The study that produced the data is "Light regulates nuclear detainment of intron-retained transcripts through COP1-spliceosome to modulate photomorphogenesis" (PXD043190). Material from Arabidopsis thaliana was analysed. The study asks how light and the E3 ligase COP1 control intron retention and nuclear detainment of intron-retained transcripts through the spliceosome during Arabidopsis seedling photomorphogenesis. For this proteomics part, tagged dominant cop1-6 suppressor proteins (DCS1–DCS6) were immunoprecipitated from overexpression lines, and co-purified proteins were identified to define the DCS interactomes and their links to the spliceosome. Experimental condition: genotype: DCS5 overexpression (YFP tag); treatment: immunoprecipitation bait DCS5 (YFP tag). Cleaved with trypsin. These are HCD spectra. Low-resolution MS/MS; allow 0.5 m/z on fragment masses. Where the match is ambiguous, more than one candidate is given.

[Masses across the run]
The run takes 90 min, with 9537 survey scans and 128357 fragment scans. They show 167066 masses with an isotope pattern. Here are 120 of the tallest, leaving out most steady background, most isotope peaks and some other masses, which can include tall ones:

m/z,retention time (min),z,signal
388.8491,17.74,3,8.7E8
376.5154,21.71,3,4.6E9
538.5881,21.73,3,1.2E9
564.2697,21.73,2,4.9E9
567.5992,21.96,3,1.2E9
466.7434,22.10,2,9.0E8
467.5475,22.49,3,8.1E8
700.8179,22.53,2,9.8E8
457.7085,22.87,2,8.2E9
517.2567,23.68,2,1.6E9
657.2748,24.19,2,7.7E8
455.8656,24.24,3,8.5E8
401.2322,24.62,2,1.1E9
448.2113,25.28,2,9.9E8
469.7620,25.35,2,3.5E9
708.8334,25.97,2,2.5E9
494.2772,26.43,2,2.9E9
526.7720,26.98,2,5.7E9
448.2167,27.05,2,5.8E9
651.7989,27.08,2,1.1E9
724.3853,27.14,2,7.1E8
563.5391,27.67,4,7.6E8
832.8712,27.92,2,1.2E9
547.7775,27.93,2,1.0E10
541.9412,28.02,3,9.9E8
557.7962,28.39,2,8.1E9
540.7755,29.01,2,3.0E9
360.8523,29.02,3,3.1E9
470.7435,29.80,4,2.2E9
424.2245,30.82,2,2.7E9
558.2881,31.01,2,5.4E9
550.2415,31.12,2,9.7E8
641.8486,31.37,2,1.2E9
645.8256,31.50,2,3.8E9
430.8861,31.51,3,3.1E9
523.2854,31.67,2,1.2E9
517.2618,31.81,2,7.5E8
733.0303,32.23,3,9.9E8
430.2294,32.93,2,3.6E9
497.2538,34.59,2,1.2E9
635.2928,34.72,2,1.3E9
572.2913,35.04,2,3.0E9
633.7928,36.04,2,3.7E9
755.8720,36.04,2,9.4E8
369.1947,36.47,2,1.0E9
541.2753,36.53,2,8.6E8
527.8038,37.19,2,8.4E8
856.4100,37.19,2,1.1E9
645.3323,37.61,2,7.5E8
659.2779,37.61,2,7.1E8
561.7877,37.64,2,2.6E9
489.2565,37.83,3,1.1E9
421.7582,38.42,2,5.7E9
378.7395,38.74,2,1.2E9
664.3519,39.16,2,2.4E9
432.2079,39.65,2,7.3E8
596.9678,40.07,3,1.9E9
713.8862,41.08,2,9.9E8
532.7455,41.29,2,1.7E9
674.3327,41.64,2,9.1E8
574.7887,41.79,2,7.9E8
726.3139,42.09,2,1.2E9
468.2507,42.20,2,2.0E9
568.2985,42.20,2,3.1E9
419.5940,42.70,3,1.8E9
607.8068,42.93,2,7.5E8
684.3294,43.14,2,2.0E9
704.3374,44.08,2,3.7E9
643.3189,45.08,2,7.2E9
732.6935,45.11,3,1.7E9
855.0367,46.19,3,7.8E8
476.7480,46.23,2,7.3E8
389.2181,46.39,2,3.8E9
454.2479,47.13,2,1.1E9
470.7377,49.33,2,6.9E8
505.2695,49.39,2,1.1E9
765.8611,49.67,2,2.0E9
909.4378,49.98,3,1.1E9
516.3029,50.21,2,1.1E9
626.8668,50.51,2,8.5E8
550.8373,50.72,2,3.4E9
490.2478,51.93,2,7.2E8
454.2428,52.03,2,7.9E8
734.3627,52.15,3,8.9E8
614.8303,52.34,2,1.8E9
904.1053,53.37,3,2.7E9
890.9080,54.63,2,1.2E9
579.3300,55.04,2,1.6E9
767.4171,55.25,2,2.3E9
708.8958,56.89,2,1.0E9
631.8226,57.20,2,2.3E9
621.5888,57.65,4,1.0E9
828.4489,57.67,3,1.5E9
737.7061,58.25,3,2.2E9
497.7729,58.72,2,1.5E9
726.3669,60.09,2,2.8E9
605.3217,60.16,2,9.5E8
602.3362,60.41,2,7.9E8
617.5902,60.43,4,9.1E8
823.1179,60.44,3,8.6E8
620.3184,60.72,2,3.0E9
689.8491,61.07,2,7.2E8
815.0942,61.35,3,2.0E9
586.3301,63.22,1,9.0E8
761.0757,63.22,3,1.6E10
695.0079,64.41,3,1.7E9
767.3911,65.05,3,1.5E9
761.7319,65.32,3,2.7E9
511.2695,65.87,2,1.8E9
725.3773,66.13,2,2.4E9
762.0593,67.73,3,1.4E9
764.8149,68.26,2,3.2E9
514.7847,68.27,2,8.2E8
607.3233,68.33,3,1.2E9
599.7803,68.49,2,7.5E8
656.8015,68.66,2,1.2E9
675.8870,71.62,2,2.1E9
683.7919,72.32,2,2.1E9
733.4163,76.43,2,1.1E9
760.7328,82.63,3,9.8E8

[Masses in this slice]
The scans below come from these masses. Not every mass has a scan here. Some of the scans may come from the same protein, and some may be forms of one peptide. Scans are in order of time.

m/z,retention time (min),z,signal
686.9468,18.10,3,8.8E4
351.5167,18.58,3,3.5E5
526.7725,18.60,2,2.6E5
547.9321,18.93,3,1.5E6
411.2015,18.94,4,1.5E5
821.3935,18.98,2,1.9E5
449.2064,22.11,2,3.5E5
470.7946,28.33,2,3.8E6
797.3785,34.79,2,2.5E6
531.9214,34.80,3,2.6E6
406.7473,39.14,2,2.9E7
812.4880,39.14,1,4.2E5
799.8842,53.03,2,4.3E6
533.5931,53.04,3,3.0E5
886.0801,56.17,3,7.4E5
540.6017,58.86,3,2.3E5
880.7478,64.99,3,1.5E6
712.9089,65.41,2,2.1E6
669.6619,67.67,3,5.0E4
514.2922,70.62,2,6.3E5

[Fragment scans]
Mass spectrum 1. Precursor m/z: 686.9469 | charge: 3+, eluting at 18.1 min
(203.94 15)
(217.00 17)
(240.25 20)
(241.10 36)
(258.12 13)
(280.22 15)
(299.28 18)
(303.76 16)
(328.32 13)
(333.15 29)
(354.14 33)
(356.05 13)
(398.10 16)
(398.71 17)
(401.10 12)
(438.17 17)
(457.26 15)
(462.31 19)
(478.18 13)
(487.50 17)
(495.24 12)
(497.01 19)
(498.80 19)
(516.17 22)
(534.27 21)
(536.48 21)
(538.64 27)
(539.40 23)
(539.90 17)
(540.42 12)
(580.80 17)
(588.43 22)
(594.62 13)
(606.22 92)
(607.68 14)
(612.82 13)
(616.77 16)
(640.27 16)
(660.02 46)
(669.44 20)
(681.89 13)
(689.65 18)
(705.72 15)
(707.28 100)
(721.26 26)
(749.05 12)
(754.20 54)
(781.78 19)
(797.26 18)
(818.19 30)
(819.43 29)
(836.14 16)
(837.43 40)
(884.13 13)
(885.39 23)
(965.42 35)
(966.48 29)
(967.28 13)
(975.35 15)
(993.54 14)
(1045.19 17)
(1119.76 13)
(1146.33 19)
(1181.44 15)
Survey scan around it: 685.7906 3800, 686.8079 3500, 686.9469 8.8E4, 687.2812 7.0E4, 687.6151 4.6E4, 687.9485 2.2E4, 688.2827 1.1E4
Candidate sequences: {"QKEM[Oxidation]SEEDTEETGSEEGK": "near certain, 99%"}
Source protein: Protein REDUCED CHLOROPLAST COVERAGE 1 (REC1, F4HS99)
Fragment ions:
(203.94 15) [unknown]
(217.00 17) [unknown]
(240.25 20) [unknown]
(241.10 36) [unknown]
(258.12 13) [unknown]
(280.22 15) [unknown]
(299.28 18) [unknown]
(303.76 16) [y6²⁺]
(328.32 13) [unknown]
(333.15 29) [y3]
(354.14 33) [y7²⁺]
(356.05 13) [unknown]
(398.10 16) [unknown]
(398.71 17) [unknown]
(401.10 12) [unknown]
(438.17 17) [unknown]
(457.26 15) [unknown]
(462.31 19) [y4]
(478.18 13) [unknown]
(487.50 17) [unknown]
(495.24 12) [unknown]
(497.01 19) [unknown]
(498.80 19) [unknown]
(516.17 22) [b4-NH3]
(534.27 21) [unknown]
(536.48 21) [unknown]
(538.64 27) [unknown]
(539.40 23) [unknown]
(539.90 17) [unknown]
(540.42 12) [unknown]
(580.80 17) [unknown]
(588.43 22) [unknown]
(594.62 13) [unknown]
(606.22 92) [y6]
(607.68 14) [unknown]
(612.82 13) [unknown]
(616.77 16) [unknown]
(640.27 16) [unknown]
(660.02 46) [unknown]
(669.44 20) [unknown]
(681.89 13) [unknown]
(689.65 18) [unknown]
(705.72 15) [unknown]
(707.28 100) [y7]
(721.26 26) [a6]
(749.05 12) [unknown]
(754.20 54) [unknown]
(781.78 19) [unknown]
(797.26 18) [unknown]
(818.19 30) [unknown]
(819.43 29) [unknown]
(836.14 16) [unknown]
(837.43 40) [y15²⁺]
(884.13 13) [unknown]
(885.39 23) [unknown]
(965.42 35) [y9]
(966.48 29) [unknown]
(967.28 13) [unknown]
(975.35 15) [b8-H2O]
(993.54 14) [unknown]
(1045.19 17) [unknown]
(1119.76 13) [unknown]
(1146.33 19) [unknown]
(1181.44 15) [y11]

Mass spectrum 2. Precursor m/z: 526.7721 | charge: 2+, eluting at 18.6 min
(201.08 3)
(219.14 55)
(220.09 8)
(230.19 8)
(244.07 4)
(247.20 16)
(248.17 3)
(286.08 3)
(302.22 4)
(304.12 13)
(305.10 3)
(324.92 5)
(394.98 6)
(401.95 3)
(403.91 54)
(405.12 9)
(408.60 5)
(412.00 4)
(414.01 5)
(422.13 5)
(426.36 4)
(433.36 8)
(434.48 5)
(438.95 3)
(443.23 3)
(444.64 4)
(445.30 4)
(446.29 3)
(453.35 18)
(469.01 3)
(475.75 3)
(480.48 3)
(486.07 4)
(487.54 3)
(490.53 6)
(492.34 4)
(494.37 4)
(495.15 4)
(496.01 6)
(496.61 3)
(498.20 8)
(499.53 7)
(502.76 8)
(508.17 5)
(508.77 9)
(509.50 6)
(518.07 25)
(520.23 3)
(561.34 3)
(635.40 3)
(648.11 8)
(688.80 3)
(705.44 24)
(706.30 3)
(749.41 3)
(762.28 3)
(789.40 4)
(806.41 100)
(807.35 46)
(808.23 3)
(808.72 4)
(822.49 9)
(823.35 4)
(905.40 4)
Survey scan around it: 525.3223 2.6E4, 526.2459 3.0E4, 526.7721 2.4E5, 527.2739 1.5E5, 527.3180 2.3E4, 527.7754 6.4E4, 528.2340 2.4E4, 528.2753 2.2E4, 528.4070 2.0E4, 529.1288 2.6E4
Candidate sequences: {"FVTGSKEER": "near certain, 99%"}
Source protein: Protein EXPORTIN 1A (XPO1, Q9SMV6)
Fragment ions:
(201.08 3) [unknown]
(219.14 55) [a2]
(220.09 8) [unknown]
(230.19 8) [b2-NH3]
(244.07 4) [unknown]
(247.20 16) [b2]
(248.17 3) [unknown]
(286.08 3) [unknown]
(302.22 4) [unknown]
(304.12 13) [y2]
(305.10 3) [unknown]
(324.92 5) [unknown]
(394.98 6) [unknown]
(401.95 3) [unknown]
(403.91 54) [y7²⁺]
(405.12 9) [unknown]
(408.60 5) [unknown]
(412.00 4) [unknown]
(414.01 5) [unknown]
(422.13 5) [unknown]
(426.36 4) [unknown]
(433.36 8) [y3]
(434.48 5) [unknown]
(438.95 3) [unknown]
(443.23 3) [unknown]
(444.64 4) [unknown]
(445.30 4) [unknown]
(446.29 3) [unknown]
(453.35 18) [y8²⁺]
(469.01 3) [unknown]
(475.75 3) [unknown]
(480.48 3) [unknown]
(486.07 4) [unknown]
(487.54 3) [unknown]
(490.53 6) [unknown]
(492.34 4) [b5]
(494.37 4) [unknown]
(495.15 4) [unknown]
(496.01 6) [unknown]
(496.61 3) [unknown]
(498.20 8) [unknown]
(499.53 7) [unknown]
(502.76 8) [unknown]
(508.17 5) [unknown]
(508.77 9) [unknown]
(509.50 6) [unknown]
(518.07 25) [p-H2O²⁺]
(520.23 3) [unknown]
(561.34 3) [y4]
(635.40 3) [unknown]
(648.11 8) [y5]
(688.80 3) [unknown]
(705.44 24) [y6]
(706.30 3) [y6 M+1]
(749.41 3) [b7]
(762.28 3) [unknown]
(789.40 4) [y7-NH3]
(806.41 100) [y7]
(807.35 46) [y7 M+1]
(808.23 3) [unknown]
(808.72 4) [unknown]
(822.49 9) [unknown]
(823.35 4) [unknown]
(905.40 4) [y8]

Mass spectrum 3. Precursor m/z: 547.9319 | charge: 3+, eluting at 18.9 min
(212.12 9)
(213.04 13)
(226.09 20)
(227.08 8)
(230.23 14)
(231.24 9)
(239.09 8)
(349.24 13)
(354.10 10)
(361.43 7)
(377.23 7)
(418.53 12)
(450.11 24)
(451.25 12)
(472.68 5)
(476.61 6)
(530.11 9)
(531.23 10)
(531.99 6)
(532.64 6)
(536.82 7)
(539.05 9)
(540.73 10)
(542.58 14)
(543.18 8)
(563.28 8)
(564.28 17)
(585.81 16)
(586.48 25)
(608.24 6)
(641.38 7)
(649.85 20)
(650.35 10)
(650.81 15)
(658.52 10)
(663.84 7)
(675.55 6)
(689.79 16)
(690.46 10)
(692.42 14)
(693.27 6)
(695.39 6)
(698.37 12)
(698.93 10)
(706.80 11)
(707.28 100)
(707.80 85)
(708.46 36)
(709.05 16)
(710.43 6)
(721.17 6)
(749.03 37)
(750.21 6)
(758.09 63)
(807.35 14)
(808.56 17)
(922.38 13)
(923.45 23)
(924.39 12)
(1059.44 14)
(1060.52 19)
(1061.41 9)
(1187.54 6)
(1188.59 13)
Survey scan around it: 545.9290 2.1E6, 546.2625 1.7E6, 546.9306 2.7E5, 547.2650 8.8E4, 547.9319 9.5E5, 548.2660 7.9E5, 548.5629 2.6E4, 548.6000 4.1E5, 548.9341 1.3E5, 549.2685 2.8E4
Candidate sequences: {"KTPQQHDDELTSSR": "near certain, 99%"}
Source protein: Protein REDUCED CHLOROPLAST COVERAGE 1 (REC1, F4HS99)
Fragment ions:
(212.12 9) [b2-H2O]
(213.04 13) [b2-NH3]
(226.09 20) [unknown]
(227.08 8) [unknown]
(230.23 14) [b2]
(231.24 9) [unknown]
(239.09 8) [unknown]
(349.24 13) [y3]
(354.10 10) [y9³⁺]
(361.43 7) [unknown]
(377.23 7) [unknown]
(418.53 12) [b7²⁺]
(450.11 24) [y4]
(451.25 12) [unknown]
(472.68 5) [unknown]
(476.61 6) [unknown]
(530.11 9) [y9²⁺]
(531.23 10) [b9-H2O²⁺]
(531.99 6) [unknown]
(532.64 6) [unknown]
(536.82 7) [unknown]
(539.05 9) [unknown]
(540.73 10) [b9²⁺]
(542.58 14) [unknown]
(543.18 8) [unknown]
(563.28 8) [y5]
(564.28 17) [unknown]
(585.81 16) [unknown]
(586.48 25) [unknown]
(608.24 6) [unknown]
(641.38 7) [unknown]
(649.85 20) [unknown]
(650.35 10) [unknown]
(650.81 15) [unknown]
(658.52 10) [y11²⁺]
(663.84 7) [unknown]
(675.55 6) [unknown]
(689.79 16) [unknown]
(690.46 10) [unknown]
(692.42 14) [y6 or a6]
(693.27 6) [unknown]
(695.39 6) [unknown]
(698.37 12) [unknown]
(698.93 10) [unknown]
(706.80 11) [unknown]
(707.28 100) [y12²⁺]
(707.80 85) [unknown]
(708.46 36) [unknown]
(709.05 16) [unknown]
(710.43 6) [unknown]
(721.17 6) [unknown]
(749.03 37) [unknown]
(750.21 6) [unknown]
(758.09 63) [unknown]
(807.35 14) [y7]
(808.56 17) [unknown]
(922.38 13) [y8]
(923.45 23) [unknown]
(924.39 12) [unknown]
(1059.44 14) [y9]
(1060.52 19) [unknown]
(1061.41 9) [unknown]
(1187.54 6) [y10]
(1188.59 13) [unknown]

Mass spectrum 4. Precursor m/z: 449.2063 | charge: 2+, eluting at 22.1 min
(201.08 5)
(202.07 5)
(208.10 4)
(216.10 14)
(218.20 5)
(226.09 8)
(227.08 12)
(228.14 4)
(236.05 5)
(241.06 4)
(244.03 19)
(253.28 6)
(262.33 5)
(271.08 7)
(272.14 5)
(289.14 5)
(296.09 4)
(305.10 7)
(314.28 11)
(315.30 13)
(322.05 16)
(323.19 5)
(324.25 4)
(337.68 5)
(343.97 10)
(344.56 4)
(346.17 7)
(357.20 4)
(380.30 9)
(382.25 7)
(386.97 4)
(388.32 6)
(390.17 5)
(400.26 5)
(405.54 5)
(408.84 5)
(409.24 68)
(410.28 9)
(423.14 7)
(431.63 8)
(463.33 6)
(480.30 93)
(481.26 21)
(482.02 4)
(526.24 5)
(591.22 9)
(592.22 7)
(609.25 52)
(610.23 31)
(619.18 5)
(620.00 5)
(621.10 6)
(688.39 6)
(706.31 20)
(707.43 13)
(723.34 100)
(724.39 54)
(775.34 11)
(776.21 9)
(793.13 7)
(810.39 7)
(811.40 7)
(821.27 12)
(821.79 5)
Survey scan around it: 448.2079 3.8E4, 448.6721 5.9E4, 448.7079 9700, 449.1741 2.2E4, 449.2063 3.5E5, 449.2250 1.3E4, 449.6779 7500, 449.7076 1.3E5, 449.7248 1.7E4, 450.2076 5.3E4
Candidate sequences: {"SSNEASFR": "near certain, 99%"}
Source protein: Protein EXPORTIN 1A (XPO1, Q9SMV6)
Fragment ions:
(201.08 5) [unknown]
(202.07 5) [unknown]
(208.10 4) [unknown]
(216.10 14) [unknown]
(218.20 5) [unknown]
(226.09 8) [unknown]
(227.08 12) [unknown]
(228.14 4) [unknown]
(236.05 5) [unknown]
(241.06 4) [unknown]
(244.03 19) [unknown]
(253.28 6) [unknown]
(262.33 5) [unknown]
(271.08 7) [b3-H2O]
(272.14 5) [unknown]
(289.14 5) [b3]
(296.09 4) [unknown]
(305.10 7) [unknown]
(314.28 11) [unknown]
(315.30 13) [unknown]
(322.05 16) [y2]
(323.19 5) [unknown]
(324.25 4) [unknown]
(337.68 5) [unknown]
(343.97 10) [unknown]
(344.56 4) [unknown]
(346.17 7) [unknown]
(357.20 4) [unknown]
(380.30 9) [unknown]
(382.25 7) [unknown]
(386.97 4) [unknown]
(388.32 6) [unknown]
(390.17 5) [a4]
(400.26 5) [unknown]
(405.54 5) [unknown]
(408.84 5) [unknown]
(409.24 68) [y3]
(410.28 9) [y3 M+1]
(423.14 7) [unknown]
(431.63 8) [unknown]
(463.33 6) [y4-NH3]
(480.30 93) [y4]
(481.26 21) [y4 M+1]
(482.02 4) [unknown]
(526.24 5) [unknown]
(591.22 9) [y5-H2O]
(592.22 7) [unknown]
(609.25 52) [y5]
(610.23 31) [unknown]
(619.18 5) [unknown]
(620.00 5) [unknown]
(621.10 6) [unknown]
(688.39 6) [unknown]
(706.31 20) [b7-NH3 or y6-NH3]
(707.43 13) [unknown]
(723.34 100) [y6]
(724.39 54) [y6 M+1]
(775.34 11) [unknown]
(776.21 9) [unknown]
(793.13 7) [unknown]
(810.39 7) [y7]
(811.40 7) [unknown]
(821.27 12) [unknown]
(821.79 5) [unknown]

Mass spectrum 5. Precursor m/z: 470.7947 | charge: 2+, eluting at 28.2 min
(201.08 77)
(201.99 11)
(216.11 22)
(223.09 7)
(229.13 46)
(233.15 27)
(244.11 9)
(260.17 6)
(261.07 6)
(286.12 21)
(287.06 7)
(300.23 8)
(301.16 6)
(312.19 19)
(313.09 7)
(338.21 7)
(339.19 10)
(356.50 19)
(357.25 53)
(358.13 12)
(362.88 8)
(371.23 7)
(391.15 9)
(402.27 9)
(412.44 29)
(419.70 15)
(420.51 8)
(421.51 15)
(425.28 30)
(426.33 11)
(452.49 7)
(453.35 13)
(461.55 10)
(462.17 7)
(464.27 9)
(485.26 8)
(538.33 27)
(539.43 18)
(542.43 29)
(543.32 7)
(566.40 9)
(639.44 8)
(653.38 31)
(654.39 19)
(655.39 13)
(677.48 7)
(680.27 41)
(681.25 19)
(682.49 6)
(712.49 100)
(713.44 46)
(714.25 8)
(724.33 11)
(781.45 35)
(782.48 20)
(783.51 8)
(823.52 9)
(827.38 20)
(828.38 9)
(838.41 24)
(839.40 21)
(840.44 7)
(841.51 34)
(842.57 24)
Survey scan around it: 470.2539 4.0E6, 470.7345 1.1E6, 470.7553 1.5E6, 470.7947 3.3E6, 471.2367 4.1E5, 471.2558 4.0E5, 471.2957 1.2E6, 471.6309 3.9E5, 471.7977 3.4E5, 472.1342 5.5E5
Candidate sequences: {"VEGLGKPLK": "near certain, 98%"}
Source protein: Protein REDUCED CHLOROPLAST COVERAGE 1 (REC1, F4HS99)
Fragment ions:
(201.08 77) [a2]
(201.99 11) [unknown]
(216.11 22) [unknown]
(223.09 7) [unknown]
(229.13 46) [b2]
(233.15 27) [unknown]
(244.11 9) [unknown]
(260.17 6) [y2]
(261.07 6) [unknown]
(286.12 21) [b3]
(287.06 7) [unknown]
(300.23 8) [unknown]
(301.16 6) [unknown]
(312.19 19) [unknown]
(313.09 7) [unknown]
(338.21 7) [unknown]
(339.19 10) [unknown]
(356.50 19) [unknown]
(357.25 53) [y3]
(358.13 12) [y3 M+1]
(362.88 8) [unknown]
(371.23 7) [a4]
(391.15 9) [unknown]
(402.27 9) [unknown]
(412.44 29) [unknown]
(419.70 15) [unknown]
(420.51 8) [unknown]
(421.51 15) [y8²⁺]
(425.28 30) [unknown]
(426.33 11) [unknown]
(452.49 7) [unknown]
(453.35 13) [unknown]
(461.55 10) [unknown]
(462.17 7) [unknown]
(464.27 9) [unknown]
(485.26 8) [y4]
(538.33 27) [unknown]
(539.43 18) [unknown]
(542.43 29) [y5]
(543.32 7) [y5 M+1]
(566.40 9) [b6-H2O]
(639.44 8) [unknown]
(653.38 31) [unknown]
(654.39 19) [unknown]
(655.39 13) [unknown]
(677.48 7) [unknown]
(680.27 41) [unknown]
(681.25 19) [unknown]
(682.49 6) [unknown]
(712.49 100) [y7]
(713.44 46) [y7 M+1]
(714.25 8) [unknown]
(724.33 11) [unknown]
(781.45 35) [unknown]
(782.48 20) [unknown]
(783.51 8) [unknown]
(823.52 9) [y8-H2O]
(827.38 20) [unknown]
(828.38 9) [unknown]
(838.41 24) [unknown]
(839.40 21) [unknown]
(840.44 7) [unknown]
(841.51 34) [y8]
(842.57 24) [y8 M+1]

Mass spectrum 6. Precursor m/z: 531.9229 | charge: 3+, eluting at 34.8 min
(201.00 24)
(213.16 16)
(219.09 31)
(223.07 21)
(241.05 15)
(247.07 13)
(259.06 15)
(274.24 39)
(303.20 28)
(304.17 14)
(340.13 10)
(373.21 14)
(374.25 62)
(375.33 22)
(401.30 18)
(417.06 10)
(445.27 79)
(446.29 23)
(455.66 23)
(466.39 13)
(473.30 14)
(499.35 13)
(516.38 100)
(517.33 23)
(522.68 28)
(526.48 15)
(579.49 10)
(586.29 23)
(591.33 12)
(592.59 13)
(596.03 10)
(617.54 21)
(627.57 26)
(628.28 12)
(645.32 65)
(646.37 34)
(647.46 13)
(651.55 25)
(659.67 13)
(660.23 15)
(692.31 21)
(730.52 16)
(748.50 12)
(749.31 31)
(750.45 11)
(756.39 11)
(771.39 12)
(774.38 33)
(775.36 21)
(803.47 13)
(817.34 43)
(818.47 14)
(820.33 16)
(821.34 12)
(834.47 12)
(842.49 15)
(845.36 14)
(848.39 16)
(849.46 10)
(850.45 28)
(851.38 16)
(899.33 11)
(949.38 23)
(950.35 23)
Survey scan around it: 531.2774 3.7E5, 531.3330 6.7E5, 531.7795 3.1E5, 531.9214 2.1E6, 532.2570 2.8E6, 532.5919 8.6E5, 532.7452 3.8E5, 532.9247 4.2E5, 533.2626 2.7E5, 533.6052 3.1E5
Candidate sequences: {"DNKDLYAEEAAAQR": "near certain, 99%"}
Source protein: Protein EXPORTIN 1A (XPO1, Q9SMV6)
Fragment ions:
(201.00 24) [unknown]
(213.16 16) [unknown]
(219.09 31) [unknown]
(223.07 21) [unknown]
(241.05 15) [unknown]
(247.07 13) [unknown]
(259.06 15) [unknown]
(274.24 39) [unknown]
(303.20 28) [y2]
(304.17 14) [unknown]
(340.13 10) [b3-H2O]
(373.21 14) [unknown]
(374.25 62) [y3]
(375.33 22) [unknown]
(401.30 18) [unknown]
(417.06 10) [unknown]
(445.27 79) [y4]
(446.29 23) [y4 M+1]
(455.66 23) [unknown]
(466.39 13) [b8-H2O²⁺]
(473.30 14) [b4]
(499.35 13) [unknown]
(516.38 100) [y5]
(517.33 23) [y5 M+1]
(522.68 28) [unknown]
(526.48 15) [unknown]
(579.49 10) [unknown]
(586.29 23) [b5]
(591.33 12) [unknown]
(592.59 13) [unknown]
(596.03 10) [unknown]
(617.54 21) [unknown]
(627.57 26) [unknown]
(628.28 12) [y6-NH3]
(645.32 65) [y6]
(646.37 34) [unknown]
(647.46 13) [unknown]
(651.55 25) [unknown]
(659.67 13) [unknown]
(660.23 15) [unknown]
(692.31 21) [unknown]
(730.52 16) [unknown]
(748.50 12) [unknown]
(749.31 31) [b6]
(750.45 11) [b6 M+1]
(756.39 11) [unknown]
(771.39 12) [unknown]
(774.38 33) [y7]
(775.36 21) [y7 M+1]
(803.47 13) [unknown]
(817.34 43) [unknown]
(818.47 14) [unknown]
(820.33 16) [b7]
(821.34 12) [unknown]
(834.47 12) [unknown]
(842.49 15) [unknown]
(845.36 14) [y8]
(848.39 16) [unknown]
(849.46 10) [unknown]
(850.45 28) [unknown]
(851.38 16) [unknown]
(899.33 11) [unknown]
(949.38 23) [b8]
(950.35 23) [unknown]

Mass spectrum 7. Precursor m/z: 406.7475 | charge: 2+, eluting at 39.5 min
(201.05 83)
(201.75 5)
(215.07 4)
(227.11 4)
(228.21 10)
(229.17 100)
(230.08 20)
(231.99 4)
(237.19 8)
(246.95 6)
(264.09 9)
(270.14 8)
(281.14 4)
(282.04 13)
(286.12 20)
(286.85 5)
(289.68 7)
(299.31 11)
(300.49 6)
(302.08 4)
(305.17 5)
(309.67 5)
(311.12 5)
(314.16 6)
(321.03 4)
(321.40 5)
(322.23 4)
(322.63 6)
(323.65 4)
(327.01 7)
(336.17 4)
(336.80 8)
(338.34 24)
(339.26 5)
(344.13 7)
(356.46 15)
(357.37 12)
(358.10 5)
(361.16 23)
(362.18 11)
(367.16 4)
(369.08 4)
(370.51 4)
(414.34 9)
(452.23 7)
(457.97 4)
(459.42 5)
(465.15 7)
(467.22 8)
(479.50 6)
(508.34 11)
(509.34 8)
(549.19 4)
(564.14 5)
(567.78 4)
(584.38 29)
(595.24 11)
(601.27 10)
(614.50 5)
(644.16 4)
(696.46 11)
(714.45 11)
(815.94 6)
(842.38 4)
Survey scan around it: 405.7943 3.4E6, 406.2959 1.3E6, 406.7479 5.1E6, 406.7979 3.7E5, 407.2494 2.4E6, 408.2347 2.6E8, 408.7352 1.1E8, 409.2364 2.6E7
Candidate sequences: {"VEGLGKPL": "very likely, 95%"}
Source protein: Protein REDUCED CHLOROPLAST COVERAGE 1 (REC1, F4HS99)
Fragment ions:
(201.05 83) [a2]
(201.75 5) [unknown]
(215.07 4) [unknown]
(227.11 4) [unknown]
(228.21 10) [unknown]
(229.17 100) [y2 or b2]
(230.08 20) [unknown]
(231.99 4) [unknown]
(237.19 8) [unknown]
(246.95 6) [unknown]
(264.09 9) [unknown]
(270.14 8) [unknown]
(281.14 4) [unknown]
(282.04 13) [unknown]
(286.12 20) [b3]
(286.85 5) [unknown]
(289.68 7) [unknown]
(299.31 11) [unknown]
(300.49 6) [unknown]
(302.08 4) [unknown]
(305.17 5) [unknown]
(309.67 5) [unknown]
(311.12 5) [unknown]
(314.16 6) [unknown]
(321.03 4) [unknown]
(321.40 5) [unknown]
(322.23 4) [unknown]
(322.63 6) [unknown]
(323.65 4) [unknown]
(327.01 7) [unknown]
(336.17 4) [unknown]
(336.80 8) [unknown]
(338.34 24) [unknown]
(339.26 5) [unknown]
(344.13 7) [unknown]
(356.46 15) [unknown]
(357.37 12) [unknown]
(358.10 5) [unknown]
(361.16 23) [unknown]
(362.18 11) [unknown]
(367.16 4) [unknown]
(369.08 4) [unknown]
(370.51 4) [unknown]
(414.34 9) [y4]
(452.23 7) [unknown]
(457.97 4) [unknown]
(459.42 5) [unknown]
(465.15 7) [unknown]
(467.22 8) [unknown]
(479.50 6) [unknown]
(508.34 11) [unknown]
(509.34 8) [unknown]
(549.19 4) [unknown]
(564.14 5) [unknown]
(567.78 4) [unknown]
(584.38 29) [y6 or b6]
(595.24 11) [unknown]
(601.27 10) [unknown]
(614.50 5) [unknown]
(644.16 4) [unknown]
(696.46 11) [y7-NH3]
(714.45 11) [unknown]
(815.94 6) [unknown]
(842.38 4) [unknown]

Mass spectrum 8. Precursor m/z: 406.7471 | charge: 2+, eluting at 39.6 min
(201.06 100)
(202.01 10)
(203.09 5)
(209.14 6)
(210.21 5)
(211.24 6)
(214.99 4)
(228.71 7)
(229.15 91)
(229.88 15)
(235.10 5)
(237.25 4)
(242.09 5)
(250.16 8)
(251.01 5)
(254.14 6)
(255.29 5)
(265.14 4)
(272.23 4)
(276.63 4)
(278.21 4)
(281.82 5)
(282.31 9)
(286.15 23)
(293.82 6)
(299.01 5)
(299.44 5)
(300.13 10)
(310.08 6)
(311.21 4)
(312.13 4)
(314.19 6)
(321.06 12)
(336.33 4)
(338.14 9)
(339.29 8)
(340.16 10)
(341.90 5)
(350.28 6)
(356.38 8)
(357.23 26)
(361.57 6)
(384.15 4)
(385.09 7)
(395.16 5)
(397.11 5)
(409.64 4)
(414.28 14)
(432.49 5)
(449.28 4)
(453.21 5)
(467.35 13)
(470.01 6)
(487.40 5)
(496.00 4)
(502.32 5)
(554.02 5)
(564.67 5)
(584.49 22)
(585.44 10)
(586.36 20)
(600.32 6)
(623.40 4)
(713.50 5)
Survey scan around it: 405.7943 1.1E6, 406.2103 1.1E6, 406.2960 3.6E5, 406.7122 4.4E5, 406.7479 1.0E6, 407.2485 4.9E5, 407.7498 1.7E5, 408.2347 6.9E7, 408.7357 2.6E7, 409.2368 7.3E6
Relative to scan 5, this peptide measures about 128.10 Da lighter. Recurring here: that scan's b3. Moved by the same mass: that scan's y4 to 357.23 (y3 here), y5 to 414.28 (y4 here), y8 to 713.50 (y7 here).
Candidate sequences: {"VEGLGKPL": "near certain, 99%"}
Source protein: Protein REDUCED CHLOROPLAST COVERAGE 1 (REC1, F4HS99)
Fragment ions:
(201.06 100) [a2]
(202.01 10) [unknown]
(203.09 5) [unknown]
(209.14 6) [unknown]
(210.21 5) [unknown]
(211.24 6) [unknown]
(214.99 4) [unknown]
(228.71 7) [unknown]
(229.15 91) [y2 or b2]
(229.88 15) [unknown]
(235.10 5) [unknown]
(237.25 4) [unknown]
(242.09 5) [unknown]
(250.16 8) [unknown]
(251.01 5) [unknown]
(254.14 6) [unknown]
(255.29 5) [unknown]
(265.14 4) [unknown]
(272.23 4) [unknown]
(276.63 4) [unknown]
(278.21 4) [unknown]
(281.82 5) [unknown]
(282.31 9) [unknown]
(286.15 23) [b3]
(293.82 6) [unknown]
(299.01 5) [unknown]
(299.44 5) [unknown]
(300.13 10) [unknown]
(310.08 6) [unknown]
(311.21 4) [unknown]
(312.13 4) [unknown]
(314.19 6) [unknown]
(321.06 12) [unknown]
(336.33 4) [unknown]
(338.14 9) [unknown]
(339.29 8) [unknown]
(340.16 10) [y3-NH3]
(341.90 5) [unknown]
(350.28 6) [unknown]
(356.38 8) [unknown]
(357.23 26) [y3]
(361.57 6) [unknown]
(384.15 4) [unknown]
(385.09 7) [unknown]
(395.16 5) [unknown]
(397.11 5) [unknown]
(409.64 4) [unknown]
(414.28 14) [y4]
(432.49 5) [unknown]
(449.28 4) [unknown]
(453.21 5) [unknown]
(467.35 13) [unknown]
(470.01 6) [unknown]
(487.40 5) [unknown]
(496.00 4) [unknown]
(502.32 5) [unknown]
(554.02 5) [unknown]
(564.67 5) [unknown]
(584.49 22) [y6 or b6]
(585.44 10) [unknown]
(586.36 20) [unknown]
(600.32 6) [unknown]
(623.40 4) [unknown]
(713.50 5) [y7]

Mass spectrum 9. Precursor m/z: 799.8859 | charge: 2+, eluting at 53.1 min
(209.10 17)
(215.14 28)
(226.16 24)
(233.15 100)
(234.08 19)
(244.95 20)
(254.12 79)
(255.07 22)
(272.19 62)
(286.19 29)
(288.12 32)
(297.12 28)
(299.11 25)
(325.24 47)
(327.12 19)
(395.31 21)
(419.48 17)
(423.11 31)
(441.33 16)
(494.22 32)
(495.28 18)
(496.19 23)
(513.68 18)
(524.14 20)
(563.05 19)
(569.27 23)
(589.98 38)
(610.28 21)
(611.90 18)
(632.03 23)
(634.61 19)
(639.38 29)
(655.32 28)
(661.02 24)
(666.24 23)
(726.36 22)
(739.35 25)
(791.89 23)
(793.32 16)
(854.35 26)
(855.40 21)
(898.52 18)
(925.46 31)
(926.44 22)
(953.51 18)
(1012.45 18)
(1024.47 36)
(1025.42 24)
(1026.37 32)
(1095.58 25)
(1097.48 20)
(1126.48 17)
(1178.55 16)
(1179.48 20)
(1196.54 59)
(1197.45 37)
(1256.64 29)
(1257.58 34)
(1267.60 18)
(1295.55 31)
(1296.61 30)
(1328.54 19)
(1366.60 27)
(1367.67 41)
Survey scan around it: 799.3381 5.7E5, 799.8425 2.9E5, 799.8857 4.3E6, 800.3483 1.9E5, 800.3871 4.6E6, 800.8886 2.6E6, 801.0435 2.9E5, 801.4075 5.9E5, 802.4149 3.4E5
Candidate sequences: {"GLTADENTAAHDVATL": "near certain, 99%"}
Source protein: Protein REDUCED CHLOROPLAST COVERAGE 1 (REC1, F4HS99)
Fragment ions:
(209.10 17) [unknown]
(215.14 28) [y2-H2O]
(226.16 24) [unknown]
(233.15 100) [y2]
(234.08 19) [unknown]
(244.95 20) [unknown]
(254.12 79) [b3-H2O]
(255.07 22) [unknown]
(272.19 62) [b3]
(286.19 29) [y3-H2O]
(288.12 32) [unknown]
(297.12 28) [unknown]
(299.11 25) [unknown]
(325.24 47) [b4-H2O]
(327.12 19) [unknown]
(395.31 21) [unknown]
(419.48 17) [unknown]
(423.11 31) [unknown]
(441.33 16) [unknown]
(494.22 32) [unknown]
(495.28 18) [unknown]
(496.19 23) [unknown]
(513.68 18) [unknown]
(524.14 20) [unknown]
(563.05 19) [unknown]
(569.27 23) [b6-H2O]
(589.98 38) [unknown]
(610.28 21) [unknown]
(611.90 18) [unknown]
(632.03 23) [unknown]
(634.61 19) [unknown]
(639.38 29) [unknown]
(655.32 28) [y6]
(661.02 24) [unknown]
(666.24 23) [unknown]
(726.36 22) [y7]
(739.35 25) [unknown]
(791.89 23) [unknown]
(793.32 16) [unknown]
(854.35 26) [unknown]
(855.40 21) [unknown]
(898.52 18) [y9]
(925.46 31) [unknown]
(926.44 22) [unknown]
(953.51 18) [unknown]
(1012.45 18) [y10]
(1024.47 36) [unknown]
(1025.42 24) [unknown]
(1026.37 32) [unknown]
(1095.58 25) [unknown]
(1097.48 20) [unknown]
(1126.48 17) [unknown]
(1178.55 16) [b12-H2O]
(1179.48 20) [b12-NH3]
(1196.54 59) [b12]
(1197.45 37) [b12 M+1]
(1256.64 29) [y12]
(1257.58 34) [unknown]
(1267.60 18) [a13]
(1295.55 31) [b13]
(1296.61 30) [b13 M+1]
(1328.54 19) [unknown]
(1366.60 27) [b14]
(1367.67 41) [unknown]

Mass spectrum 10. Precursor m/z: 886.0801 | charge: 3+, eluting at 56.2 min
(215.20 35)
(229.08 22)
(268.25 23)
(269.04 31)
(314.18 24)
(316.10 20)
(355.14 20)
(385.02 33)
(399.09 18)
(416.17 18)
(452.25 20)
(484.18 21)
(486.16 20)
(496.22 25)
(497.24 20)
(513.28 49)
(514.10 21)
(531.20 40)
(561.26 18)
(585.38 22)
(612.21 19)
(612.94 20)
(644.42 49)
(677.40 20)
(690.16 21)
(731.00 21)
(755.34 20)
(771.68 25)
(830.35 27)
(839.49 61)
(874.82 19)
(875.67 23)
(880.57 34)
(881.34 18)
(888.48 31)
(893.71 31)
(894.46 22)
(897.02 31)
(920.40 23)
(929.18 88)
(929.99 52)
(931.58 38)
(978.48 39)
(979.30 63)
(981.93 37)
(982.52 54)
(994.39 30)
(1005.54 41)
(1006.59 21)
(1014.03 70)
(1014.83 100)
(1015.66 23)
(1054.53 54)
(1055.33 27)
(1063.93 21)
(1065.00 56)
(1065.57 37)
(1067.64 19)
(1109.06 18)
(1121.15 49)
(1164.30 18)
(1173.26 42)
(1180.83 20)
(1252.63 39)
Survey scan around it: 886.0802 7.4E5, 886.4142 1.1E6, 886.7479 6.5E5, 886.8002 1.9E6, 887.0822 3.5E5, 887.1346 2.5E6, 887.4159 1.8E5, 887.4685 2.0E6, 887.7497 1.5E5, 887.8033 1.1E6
Candidate sequences: {"EGTQDVAVADEVM[Oxidation]DSVNHVNNAVAR": "near certain, 99%"}
Source protein: Protein REDUCED CHLOROPLAST COVERAGE 1 (REC1, F4HS99)
Fragment ions:
(215.20 35) [unknown]
(229.08 22) [y2-NH3]
(268.25 23) [unknown]
(269.04 31) [unknown]
(314.18 24) [unknown]
(316.10 20) [unknown]
(355.14 20) [unknown]
(385.02 33) [unknown]
(399.09 18) [unknown]
(416.17 18) [b4 or y4]
(452.25 20) [unknown]
(484.18 21) [unknown]
(486.16 20) [unknown]
(496.22 25) [unknown]
(497.24 20) [unknown]
(513.28 49) [b5-H2O or y5-NH3]
(514.10 21) [unknown]
(531.20 40) [b5]
(561.26 18) [unknown]
(585.38 22) [unknown]
(612.21 19) [b6-H2O]
(612.94 20) [unknown]
(644.42 49) [y6]
(677.40 20) [unknown]
(690.16 21) [unknown]
(731.00 21) [unknown]
(755.34 20) [unknown]
(771.68 25) [y14²⁺]
(830.35 27) [unknown]
(839.49 61) [unknown]
(874.82 19) [unknown]
(875.67 23) [unknown]
(880.57 34) [y8]
(881.34 18) [unknown]
(888.48 31) [unknown]
(893.71 31) [y16²⁺]
(894.46 22) [unknown]
(897.02 31) [unknown]
(920.40 23) [unknown]
(929.18 88) [y17²⁺]
(929.99 52) [unknown]
(931.58 38) [unknown]
(978.48 39) [y18²⁺]
(979.30 63) [unknown]
(981.93 37) [unknown]
(982.52 54) [unknown]
(994.39 30) [y9]
(1005.54 41) [unknown]
(1006.59 21) [unknown]
(1014.03 70) [y19²⁺]
(1014.83 100) [unknown]
(1015.66 23) [unknown]
(1054.53 54) [unknown]
(1055.33 27) [unknown]
(1063.93 21) [b20²⁺ or y20²⁺]
(1065.00 56) [unknown]
(1065.57 37) [unknown]
(1067.64 19) [unknown]
(1109.06 18) [unknown]
(1121.15 49) [y21²⁺ or b21²⁺]
(1164.30 18) [unknown]
(1173.26 42) [unknown]
(1180.83 20) [y11]
(1252.63 39) [unknown]

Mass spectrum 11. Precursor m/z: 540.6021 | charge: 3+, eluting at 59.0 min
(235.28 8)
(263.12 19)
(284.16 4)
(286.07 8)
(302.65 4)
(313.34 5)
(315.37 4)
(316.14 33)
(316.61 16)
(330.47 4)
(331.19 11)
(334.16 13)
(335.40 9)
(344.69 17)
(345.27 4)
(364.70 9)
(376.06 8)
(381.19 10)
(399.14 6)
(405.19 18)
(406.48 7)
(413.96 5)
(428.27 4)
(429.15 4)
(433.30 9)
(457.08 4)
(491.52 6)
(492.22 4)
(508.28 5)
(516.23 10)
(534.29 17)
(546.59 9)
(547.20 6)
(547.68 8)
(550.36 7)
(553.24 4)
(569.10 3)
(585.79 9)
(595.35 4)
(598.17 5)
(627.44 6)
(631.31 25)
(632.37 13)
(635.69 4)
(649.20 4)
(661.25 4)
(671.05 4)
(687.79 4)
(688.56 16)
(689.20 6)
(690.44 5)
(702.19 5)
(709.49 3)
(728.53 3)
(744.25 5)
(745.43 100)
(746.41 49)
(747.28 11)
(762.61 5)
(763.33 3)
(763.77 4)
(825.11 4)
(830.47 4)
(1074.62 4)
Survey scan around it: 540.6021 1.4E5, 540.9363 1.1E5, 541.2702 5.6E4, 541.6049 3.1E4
Candidate sequences: {"FDAVLDTIGGPETER": "near certain, 99%"}
Source protein: Zinc-binding dehydrogenase, putative (Q8LBA4)
Fragment ions:
(235.28 8) [unknown]
(263.12 19) [b2]
(284.16 4) [unknown]
(286.07 8) [unknown]
(302.65 4) [unknown]
(313.34 5) [unknown]
(315.37 4) [unknown]
(316.14 33) [b3-H2O or y5²⁺]
(316.61 16) [unknown]
(330.47 4) [unknown]
(331.19 11) [b6²⁺]
(334.16 13) [b3]
(335.40 9) [unknown]
(344.69 17) [y6²⁺]
(345.27 4) [unknown]
(364.70 9) [unknown]
(376.06 8) [unknown]
(381.19 10) [unknown]
(399.14 6) [unknown]
(405.19 18) [y3]
(406.48 7) [unknown]
(413.96 5) [unknown]
(428.27 4) [unknown]
(429.15 4) [unknown]
(433.30 9) [b4]
(457.08 4) [unknown]
(491.52 6) [unknown]
(492.22 4) [unknown]
(508.28 5) [unknown]
(516.23 10) [y4-H2O]
(534.29 17) [y4]
(546.59 9) [unknown]
(547.20 6) [unknown]
(547.68 8) [unknown]
(550.36 7) [unknown]
(553.24 4) [unknown]
(569.10 3) [unknown]
(585.79 9) [y11-NH3²⁺ or y11-H2O²⁺]
(595.35 4) [unknown]
(598.17 5) [unknown]
(627.44 6) [unknown]
(631.31 25) [y5]
(632.37 13) [y5 M+1]
(635.69 4) [unknown]
(649.20 4) [unknown]
(661.25 4) [b6]
(671.05 4) [unknown]
(687.79 4) [unknown]
(688.56 16) [y6]
(689.20 6) [unknown]
(690.44 5) [unknown]
(702.19 5) [unknown]
(709.49 3) [unknown]
(728.53 3) [unknown]
(744.25 5) [unknown]
(745.43 100) [y7]
(746.41 49) [y7 M+1]
(747.28 11) [unknown]
(762.61 5) [unknown]
(763.33 3) [unknown]
(763.77 4) [unknown]
(825.11 4) [unknown]
(830.47 4) [unknown]
(1074.62 4) [y10]

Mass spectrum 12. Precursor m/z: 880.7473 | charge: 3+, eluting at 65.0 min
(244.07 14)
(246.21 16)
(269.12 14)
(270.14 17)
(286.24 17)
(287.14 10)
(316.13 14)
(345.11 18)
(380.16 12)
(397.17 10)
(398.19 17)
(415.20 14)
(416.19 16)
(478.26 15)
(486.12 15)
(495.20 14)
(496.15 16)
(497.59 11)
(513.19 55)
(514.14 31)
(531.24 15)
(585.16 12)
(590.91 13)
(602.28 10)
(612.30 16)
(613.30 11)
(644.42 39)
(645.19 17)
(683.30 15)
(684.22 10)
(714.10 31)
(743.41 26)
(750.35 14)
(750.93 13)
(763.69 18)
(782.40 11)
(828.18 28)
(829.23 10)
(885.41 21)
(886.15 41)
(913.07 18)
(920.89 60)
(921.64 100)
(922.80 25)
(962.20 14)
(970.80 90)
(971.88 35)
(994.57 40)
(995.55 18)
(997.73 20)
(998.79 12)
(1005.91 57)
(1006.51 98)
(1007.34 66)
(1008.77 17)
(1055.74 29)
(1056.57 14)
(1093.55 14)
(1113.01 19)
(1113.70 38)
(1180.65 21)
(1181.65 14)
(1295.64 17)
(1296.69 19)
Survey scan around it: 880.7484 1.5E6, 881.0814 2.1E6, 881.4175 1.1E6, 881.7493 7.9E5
Compared with scan 10, the neutral mass is about 16.00 Da lighter. The peaks in common include scan 10's b5, y6, y9 and y11. Shifted by that mass, divided by the ion's charge: scan 10's y14²⁺ to 763.69, y16²⁺ to 885.41, y17²⁺ to 920.89, y18²⁺ to 970.80, y19²⁺ to 1005.91.
Candidate sequences: {"EGTQDVAVADEVMDSVNHVNNAVAR": "near certain, 99%"}
Source protein: Protein REDUCED CHLOROPLAST COVERAGE 1 (REC1, F4HS99)
Fragment ions:
(244.07 14) [unknown]
(246.21 16) [y2]
(269.12 14) [unknown]
(270.14 17) [b3-H2O]
(286.24 17) [unknown]
(287.14 10) [unknown]
(316.13 14) [unknown]
(345.11 18) [y3]
(380.16 12) [unknown]
(397.17 10) [unknown]
(398.19 17) [b4-H2O or y4-H2O]
(415.20 14) [unknown]
(416.19 16) [b4 or y4]
(478.26 15) [unknown]
(486.12 15) [unknown]
(495.20 14) [unknown]
(496.15 16) [unknown]
(497.59 11) [unknown]
(513.19 55) [unknown]
(514.14 31) [unknown]
(531.24 15) [b5]
(585.16 12) [unknown]
(590.91 13) [y16³⁺ or y11²⁺]
(602.28 10) [a6]
(612.30 16) [b6-H2O]
(613.30 11) [unknown]
(644.42 39) [y6]
(645.19 17) [unknown]
(683.30 15) [b7-H2O]
(684.22 10) [unknown]
(714.10 31) [y13²⁺]
(743.41 26) [y7]
(750.35 14) [unknown]
(750.93 13) [unknown]
(763.69 18) [y14²⁺]
(782.40 11) [b8-H2O]
(828.18 28) [y15²⁺]
(829.23 10) [unknown]
(885.41 21) [y16²⁺]
(886.15 41) [unknown]
(913.07 18) [unknown]
(920.89 60) [y17²⁺]
(921.64 100) [unknown]
(922.80 25) [unknown]
(962.20 14) [unknown]
(970.80 90) [y18²⁺]
(971.88 35) [unknown]
(994.57 40) [y9]
(995.55 18) [y9 M+1]
(997.73 20) [unknown]
(998.79 12) [unknown]
(1005.91 57) [y19²⁺]
(1006.51 98) [unknown]
(1007.34 66) [unknown]
(1008.77 17) [unknown]
(1055.74 29) [y20²⁺]
(1056.57 14) [unknown]
(1093.55 14) [y10]
(1113.01 19) [b21²⁺ or y21²⁺]
(1113.70 38) [unknown]
(1180.65 21) [y11]
(1181.65 14) [y11 M+1]
(1295.64 17) [y12]
(1296.69 19) [unknown]

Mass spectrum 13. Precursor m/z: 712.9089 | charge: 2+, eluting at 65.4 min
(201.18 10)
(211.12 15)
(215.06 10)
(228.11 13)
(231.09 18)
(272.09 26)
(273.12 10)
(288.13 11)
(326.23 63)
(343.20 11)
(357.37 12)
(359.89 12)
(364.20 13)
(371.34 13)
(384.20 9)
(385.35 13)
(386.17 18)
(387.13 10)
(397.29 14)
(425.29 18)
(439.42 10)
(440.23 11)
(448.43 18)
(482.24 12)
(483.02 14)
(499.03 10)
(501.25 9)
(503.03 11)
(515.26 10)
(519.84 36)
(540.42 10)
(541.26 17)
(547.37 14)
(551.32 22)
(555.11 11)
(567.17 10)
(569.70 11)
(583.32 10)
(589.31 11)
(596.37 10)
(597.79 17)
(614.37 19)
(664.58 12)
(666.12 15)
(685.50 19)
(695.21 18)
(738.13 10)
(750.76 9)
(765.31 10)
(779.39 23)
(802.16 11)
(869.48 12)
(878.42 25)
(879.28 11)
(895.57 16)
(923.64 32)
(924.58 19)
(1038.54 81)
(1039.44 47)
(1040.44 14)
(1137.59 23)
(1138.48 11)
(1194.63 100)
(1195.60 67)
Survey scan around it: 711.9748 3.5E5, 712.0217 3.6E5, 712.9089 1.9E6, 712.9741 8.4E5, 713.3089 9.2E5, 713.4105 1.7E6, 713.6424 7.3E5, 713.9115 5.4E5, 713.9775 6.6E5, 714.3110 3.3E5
Candidate sequences: {"LRDLSQPIDVGVL": "near certain, 98%"}
Source protein: Protein EXPORTIN 1A (XPO1, Q9SMV6)
Fragment ions:
(201.18 10) [unknown]
(211.12 15) [unknown]
(215.06 10) [unknown]
(228.11 13) [unknown]
(231.09 18) [y2]
(272.09 26) [unknown]
(273.12 10) [unknown]
(288.13 11) [y3]
(326.23 63) [unknown]
(343.20 11) [unknown]
(357.37 12) [unknown]
(359.89 12) [unknown]
(364.20 13) [unknown]
(371.34 13) [unknown]
(384.20 9) [unknown]
(385.35 13) [b3]
(386.17 18) [unknown]
(387.13 10) [unknown]
(397.29 14) [unknown]
(425.29 18) [unknown]
(439.42 10) [unknown]
(440.23 11) [unknown]
(448.43 18) [unknown]
(482.24 12) [unknown]
(483.02 14) [unknown]
(499.03 10) [unknown]
(501.25 9) [unknown]
(503.03 11) [unknown]
(515.26 10) [unknown]
(519.84 36) [b9²⁺]
(540.42 10) [unknown]
(541.26 17) [unknown]
(547.37 14) [unknown]
(551.32 22) [unknown]
(555.11 11) [unknown]
(567.17 10) [unknown]
(569.70 11) [unknown]
(583.32 10) [unknown]
(589.31 11) [unknown]
(596.37 10) [unknown]
(597.79 17) [unknown]
(614.37 19) [unknown]
(664.58 12) [unknown]
(666.12 15) [unknown]
(685.50 19) [unknown]
(695.21 18) [unknown]
(738.13 10) [unknown]
(750.76 9) [unknown]
(765.31 10) [unknown]
(779.39 23) [unknown]
(802.16 11) [unknown]
(869.48 12) [unknown]
(878.42 25) [unknown]
(879.28 11) [unknown]
(895.57 16) [unknown]
(923.64 32) [b8]
(924.58 19) [b8 M+1]
(1038.54 81) [b9]
(1039.44 47) [b9 M+1]
(1040.44 14) [unknown]
(1137.59 23) [b10]
(1138.48 11) [b10 M+1]
(1194.63 100) [b11]
(1195.60 67) [b11 M+1]

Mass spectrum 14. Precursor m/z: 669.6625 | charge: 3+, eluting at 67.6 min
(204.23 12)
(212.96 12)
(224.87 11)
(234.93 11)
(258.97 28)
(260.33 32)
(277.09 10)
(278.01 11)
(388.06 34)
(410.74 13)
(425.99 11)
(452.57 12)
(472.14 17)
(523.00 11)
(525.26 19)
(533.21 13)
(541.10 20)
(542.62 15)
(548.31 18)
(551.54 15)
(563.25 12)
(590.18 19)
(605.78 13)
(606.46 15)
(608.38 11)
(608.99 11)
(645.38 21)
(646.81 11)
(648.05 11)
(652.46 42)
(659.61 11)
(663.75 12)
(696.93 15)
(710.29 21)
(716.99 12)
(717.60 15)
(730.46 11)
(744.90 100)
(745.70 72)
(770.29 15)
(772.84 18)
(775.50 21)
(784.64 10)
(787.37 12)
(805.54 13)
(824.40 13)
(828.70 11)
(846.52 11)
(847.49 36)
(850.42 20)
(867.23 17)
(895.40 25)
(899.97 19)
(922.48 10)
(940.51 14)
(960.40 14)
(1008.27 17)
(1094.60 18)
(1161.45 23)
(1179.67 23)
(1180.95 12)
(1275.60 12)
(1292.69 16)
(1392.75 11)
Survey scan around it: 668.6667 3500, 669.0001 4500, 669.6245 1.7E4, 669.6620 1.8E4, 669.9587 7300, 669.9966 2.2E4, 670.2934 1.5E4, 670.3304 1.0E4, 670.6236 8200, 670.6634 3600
Candidate sequences: {"EM[Oxidation]EIPVIDFAELDGEKR": "very likely, 90%"}
Source protein: 1-aminocyclopropane-1-carboxylate oxidase 1 (ACO1, Q9ZUN4)
Fragment ions:
(204.23 12) [unknown]
(212.96 12) [unknown]
(224.87 11) [unknown]
(234.93 11) [unknown]
(258.97 28) [unknown]
(260.33 32) [b4²⁺]
(277.09 10) [b2]
(278.01 11) [unknown]
(388.06 34) [b3-H2O or y10-H2O³⁺]
(410.74 13) [unknown]
(425.99 11) [unknown]
(452.57 12) [unknown]
(472.14 17) [b8²⁺ or y4-NH3]
(523.00 11) [unknown]
(525.26 19) [unknown]
(533.21 13) [y9²⁺]
(541.10 20) [unknown]
(542.62 15) [unknown]
(548.31 18) [unknown]
(551.54 15) [unknown]
(563.25 12) [unknown]
(590.18 19) [y10²⁺]
(605.78 13) [unknown]
(606.46 15) [unknown]
(608.38 11) [unknown]
(608.99 11) [unknown]
(645.38 21) [unknown]
(646.81 11) [y11²⁺]
(648.05 11) [unknown]
(652.46 42) [unknown]
(659.61 11) [unknown]
(663.75 12) [p-H2O³⁺]
(696.93 15) [unknown]
(710.29 21) [unknown]
(716.99 12) [unknown]
(717.60 15) [y6]
(730.46 11) [unknown]
(744.90 100) [y13²⁺]
(745.70 72) [unknown]
(770.29 15) [unknown]
(772.84 18) [unknown]
(775.50 21) [unknown]
(784.64 10) [unknown]
(787.37 12) [unknown]
(805.54 13) [unknown]
(824.40 13) [unknown]
(828.70 11) [unknown]
(846.52 11) [y7]
(847.49 36) [unknown]
(850.42 20) [unknown]
(867.23 17) [unknown]
(895.40 25) [unknown]
(899.97 19) [unknown]
(922.48 10) [unknown]
(940.51 14) [unknown]
(960.40 14) [unknown]
(1008.27 17) [unknown]
(1094.60 18) [unknown]
(1161.45 23) [b10]
(1179.67 23) [y10]
(1180.95 12) [unknown]
(1275.60 12) [unknown]
(1292.69 16) [y11]
(1392.75 11) [unknown]

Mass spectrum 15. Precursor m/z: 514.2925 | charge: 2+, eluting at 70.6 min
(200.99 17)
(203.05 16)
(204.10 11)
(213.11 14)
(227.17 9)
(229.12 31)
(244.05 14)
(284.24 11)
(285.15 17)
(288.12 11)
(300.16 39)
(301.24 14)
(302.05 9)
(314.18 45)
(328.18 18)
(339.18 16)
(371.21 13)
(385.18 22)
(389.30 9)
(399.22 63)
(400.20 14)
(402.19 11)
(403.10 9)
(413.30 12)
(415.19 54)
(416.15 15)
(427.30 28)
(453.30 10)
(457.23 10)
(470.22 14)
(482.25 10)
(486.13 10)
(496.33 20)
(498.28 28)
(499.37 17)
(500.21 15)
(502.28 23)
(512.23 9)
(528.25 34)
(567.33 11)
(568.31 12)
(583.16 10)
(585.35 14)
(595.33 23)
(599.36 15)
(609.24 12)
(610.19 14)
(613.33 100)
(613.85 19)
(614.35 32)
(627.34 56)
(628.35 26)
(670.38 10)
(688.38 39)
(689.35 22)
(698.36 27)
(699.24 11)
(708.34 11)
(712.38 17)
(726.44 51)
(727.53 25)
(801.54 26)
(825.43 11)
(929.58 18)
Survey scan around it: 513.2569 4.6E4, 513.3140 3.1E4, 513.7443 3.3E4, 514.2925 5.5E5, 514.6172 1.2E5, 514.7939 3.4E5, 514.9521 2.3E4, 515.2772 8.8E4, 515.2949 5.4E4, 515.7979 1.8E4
Candidate sequences: {"DSLVNVGPVK": "very likely, 90%"}
Source protein: Cleavage and polyadenylation specificity factor subunit 1 (CPSF160, Q9FGR0)
Fragment ions:
(200.99 17) [unknown]
(203.05 16) [b2]
(204.10 11) [unknown]
(213.11 14) [unknown]
(227.17 9) [unknown]
(229.12 31) [unknown]
(244.05 14) [unknown]
(284.24 11) [unknown]
(285.15 17) [unknown]
(288.12 11) [a3]
(300.16 39) [unknown]
(301.24 14) [unknown]
(302.05 9) [unknown]
(314.18 45) [unknown]
(328.18 18) [unknown]
(339.18 16) [unknown]
(371.21 13) [unknown]
(385.18 22) [unknown]
(389.30 9) [unknown]
(399.22 63) [unknown]
(400.20 14) [unknown]
(402.19 11) [unknown]
(403.10 9) [unknown]
(413.30 12) [y8²⁺]
(415.19 54) [b4]
(416.15 15) [b4 M+1]
(427.30 28) [unknown]
(453.30 10) [unknown]
(457.23 10) [unknown]
(470.22 14) [unknown]
(482.25 10) [unknown]
(486.13 10) [unknown]
(496.33 20) [unknown]
(498.28 28) [unknown]
(499.37 17) [unknown]
(500.21 15) [unknown]
(502.28 23) [unknown]
(512.23 9) [b5-NH3]
(528.25 34) [unknown]
(567.33 11) [unknown]
(568.31 12) [unknown]
(583.16 10) [unknown]
(585.35 14) [unknown]
(595.33 23) [unknown]
(599.36 15) [unknown]
(609.24 12) [unknown]
(610.19 14) [unknown]
(613.33 100) [y6]
(613.85 19) [unknown]
(614.35 32) [unknown]
(627.34 56) [unknown]
(628.35 26) [unknown]
(670.38 10) [unknown]
(688.38 39) [unknown]
(689.35 22) [unknown]
(698.36 27) [unknown]
(699.24 11) [unknown]
(708.34 11) [unknown]
(712.38 17) [y7]
(726.44 51) [unknown]
(727.53 25) [unknown]
(801.54 26) [unknown]
(825.43 11) [y8]
(929.58 18) [unknown]

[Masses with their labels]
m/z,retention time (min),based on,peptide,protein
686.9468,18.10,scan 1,QKEM[Oxidation]SEEDTEETGSEEGK,REC1
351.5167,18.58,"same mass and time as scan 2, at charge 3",FVTGSKEER,XPO1
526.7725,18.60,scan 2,FVTGSKEER,XPO1
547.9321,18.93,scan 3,KTPQQHDDELTSSR,REC1
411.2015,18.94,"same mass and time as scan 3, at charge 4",KTPQQHDDELTSSR,REC1
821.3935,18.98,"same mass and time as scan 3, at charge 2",KTPQQHDDELTSSR,REC1
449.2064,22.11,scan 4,SSNEASFR,XPO1
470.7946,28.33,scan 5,VEGLGKPLK,REC1
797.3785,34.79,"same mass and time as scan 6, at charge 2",DNKDLYAEEAAAQR,XPO1
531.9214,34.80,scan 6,DNKDLYAEEAAAQR,XPO1
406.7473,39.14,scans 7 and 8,VEGLGKPL,REC1
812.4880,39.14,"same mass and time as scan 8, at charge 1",VEGLGKPL,REC1
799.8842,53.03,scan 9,GLTADENTAAHDVATL,REC1
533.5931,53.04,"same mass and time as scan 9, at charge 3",GLTADENTAAHDVATL,REC1
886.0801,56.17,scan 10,EGTQDVAVADEVM[Oxidation]DSVNHVNNAVAR,REC1
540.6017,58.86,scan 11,FDAVLDTIGGPETER,"Zinc-binding dehydrogenase, putative (Q8LBA4)"
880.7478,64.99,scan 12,EGTQDVAVADEVMDSVNHVNNAVAR,REC1
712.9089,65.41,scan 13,LRDLSQPIDVGVL,XPO1
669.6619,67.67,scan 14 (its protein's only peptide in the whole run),EM[Oxidation]EIPVIDFAELDGEKR,ACO1 (rests on one peptide)
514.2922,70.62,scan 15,DSLVNVGPVK,CPSF160

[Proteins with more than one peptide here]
- Scans 1, 3, 5, 7, 8, 9, 10 and 12: 6 peptides of Protein REDUCED CHLOROPLAST COVERAGE 1 (REC1, F4HS99). These scans cover residues 435-450, 512-525, 585-593, 1180-1197 and 1708-1732 of its 1797 residues.
- Scans 2, 4, 6 and 13: 4 peptides of Protein EXPORTIN 1A (XPO1, Q9SMV6). These scans cover residues 6-18, 26-34, 105-112 and 1036-1049 of its 1075 residues.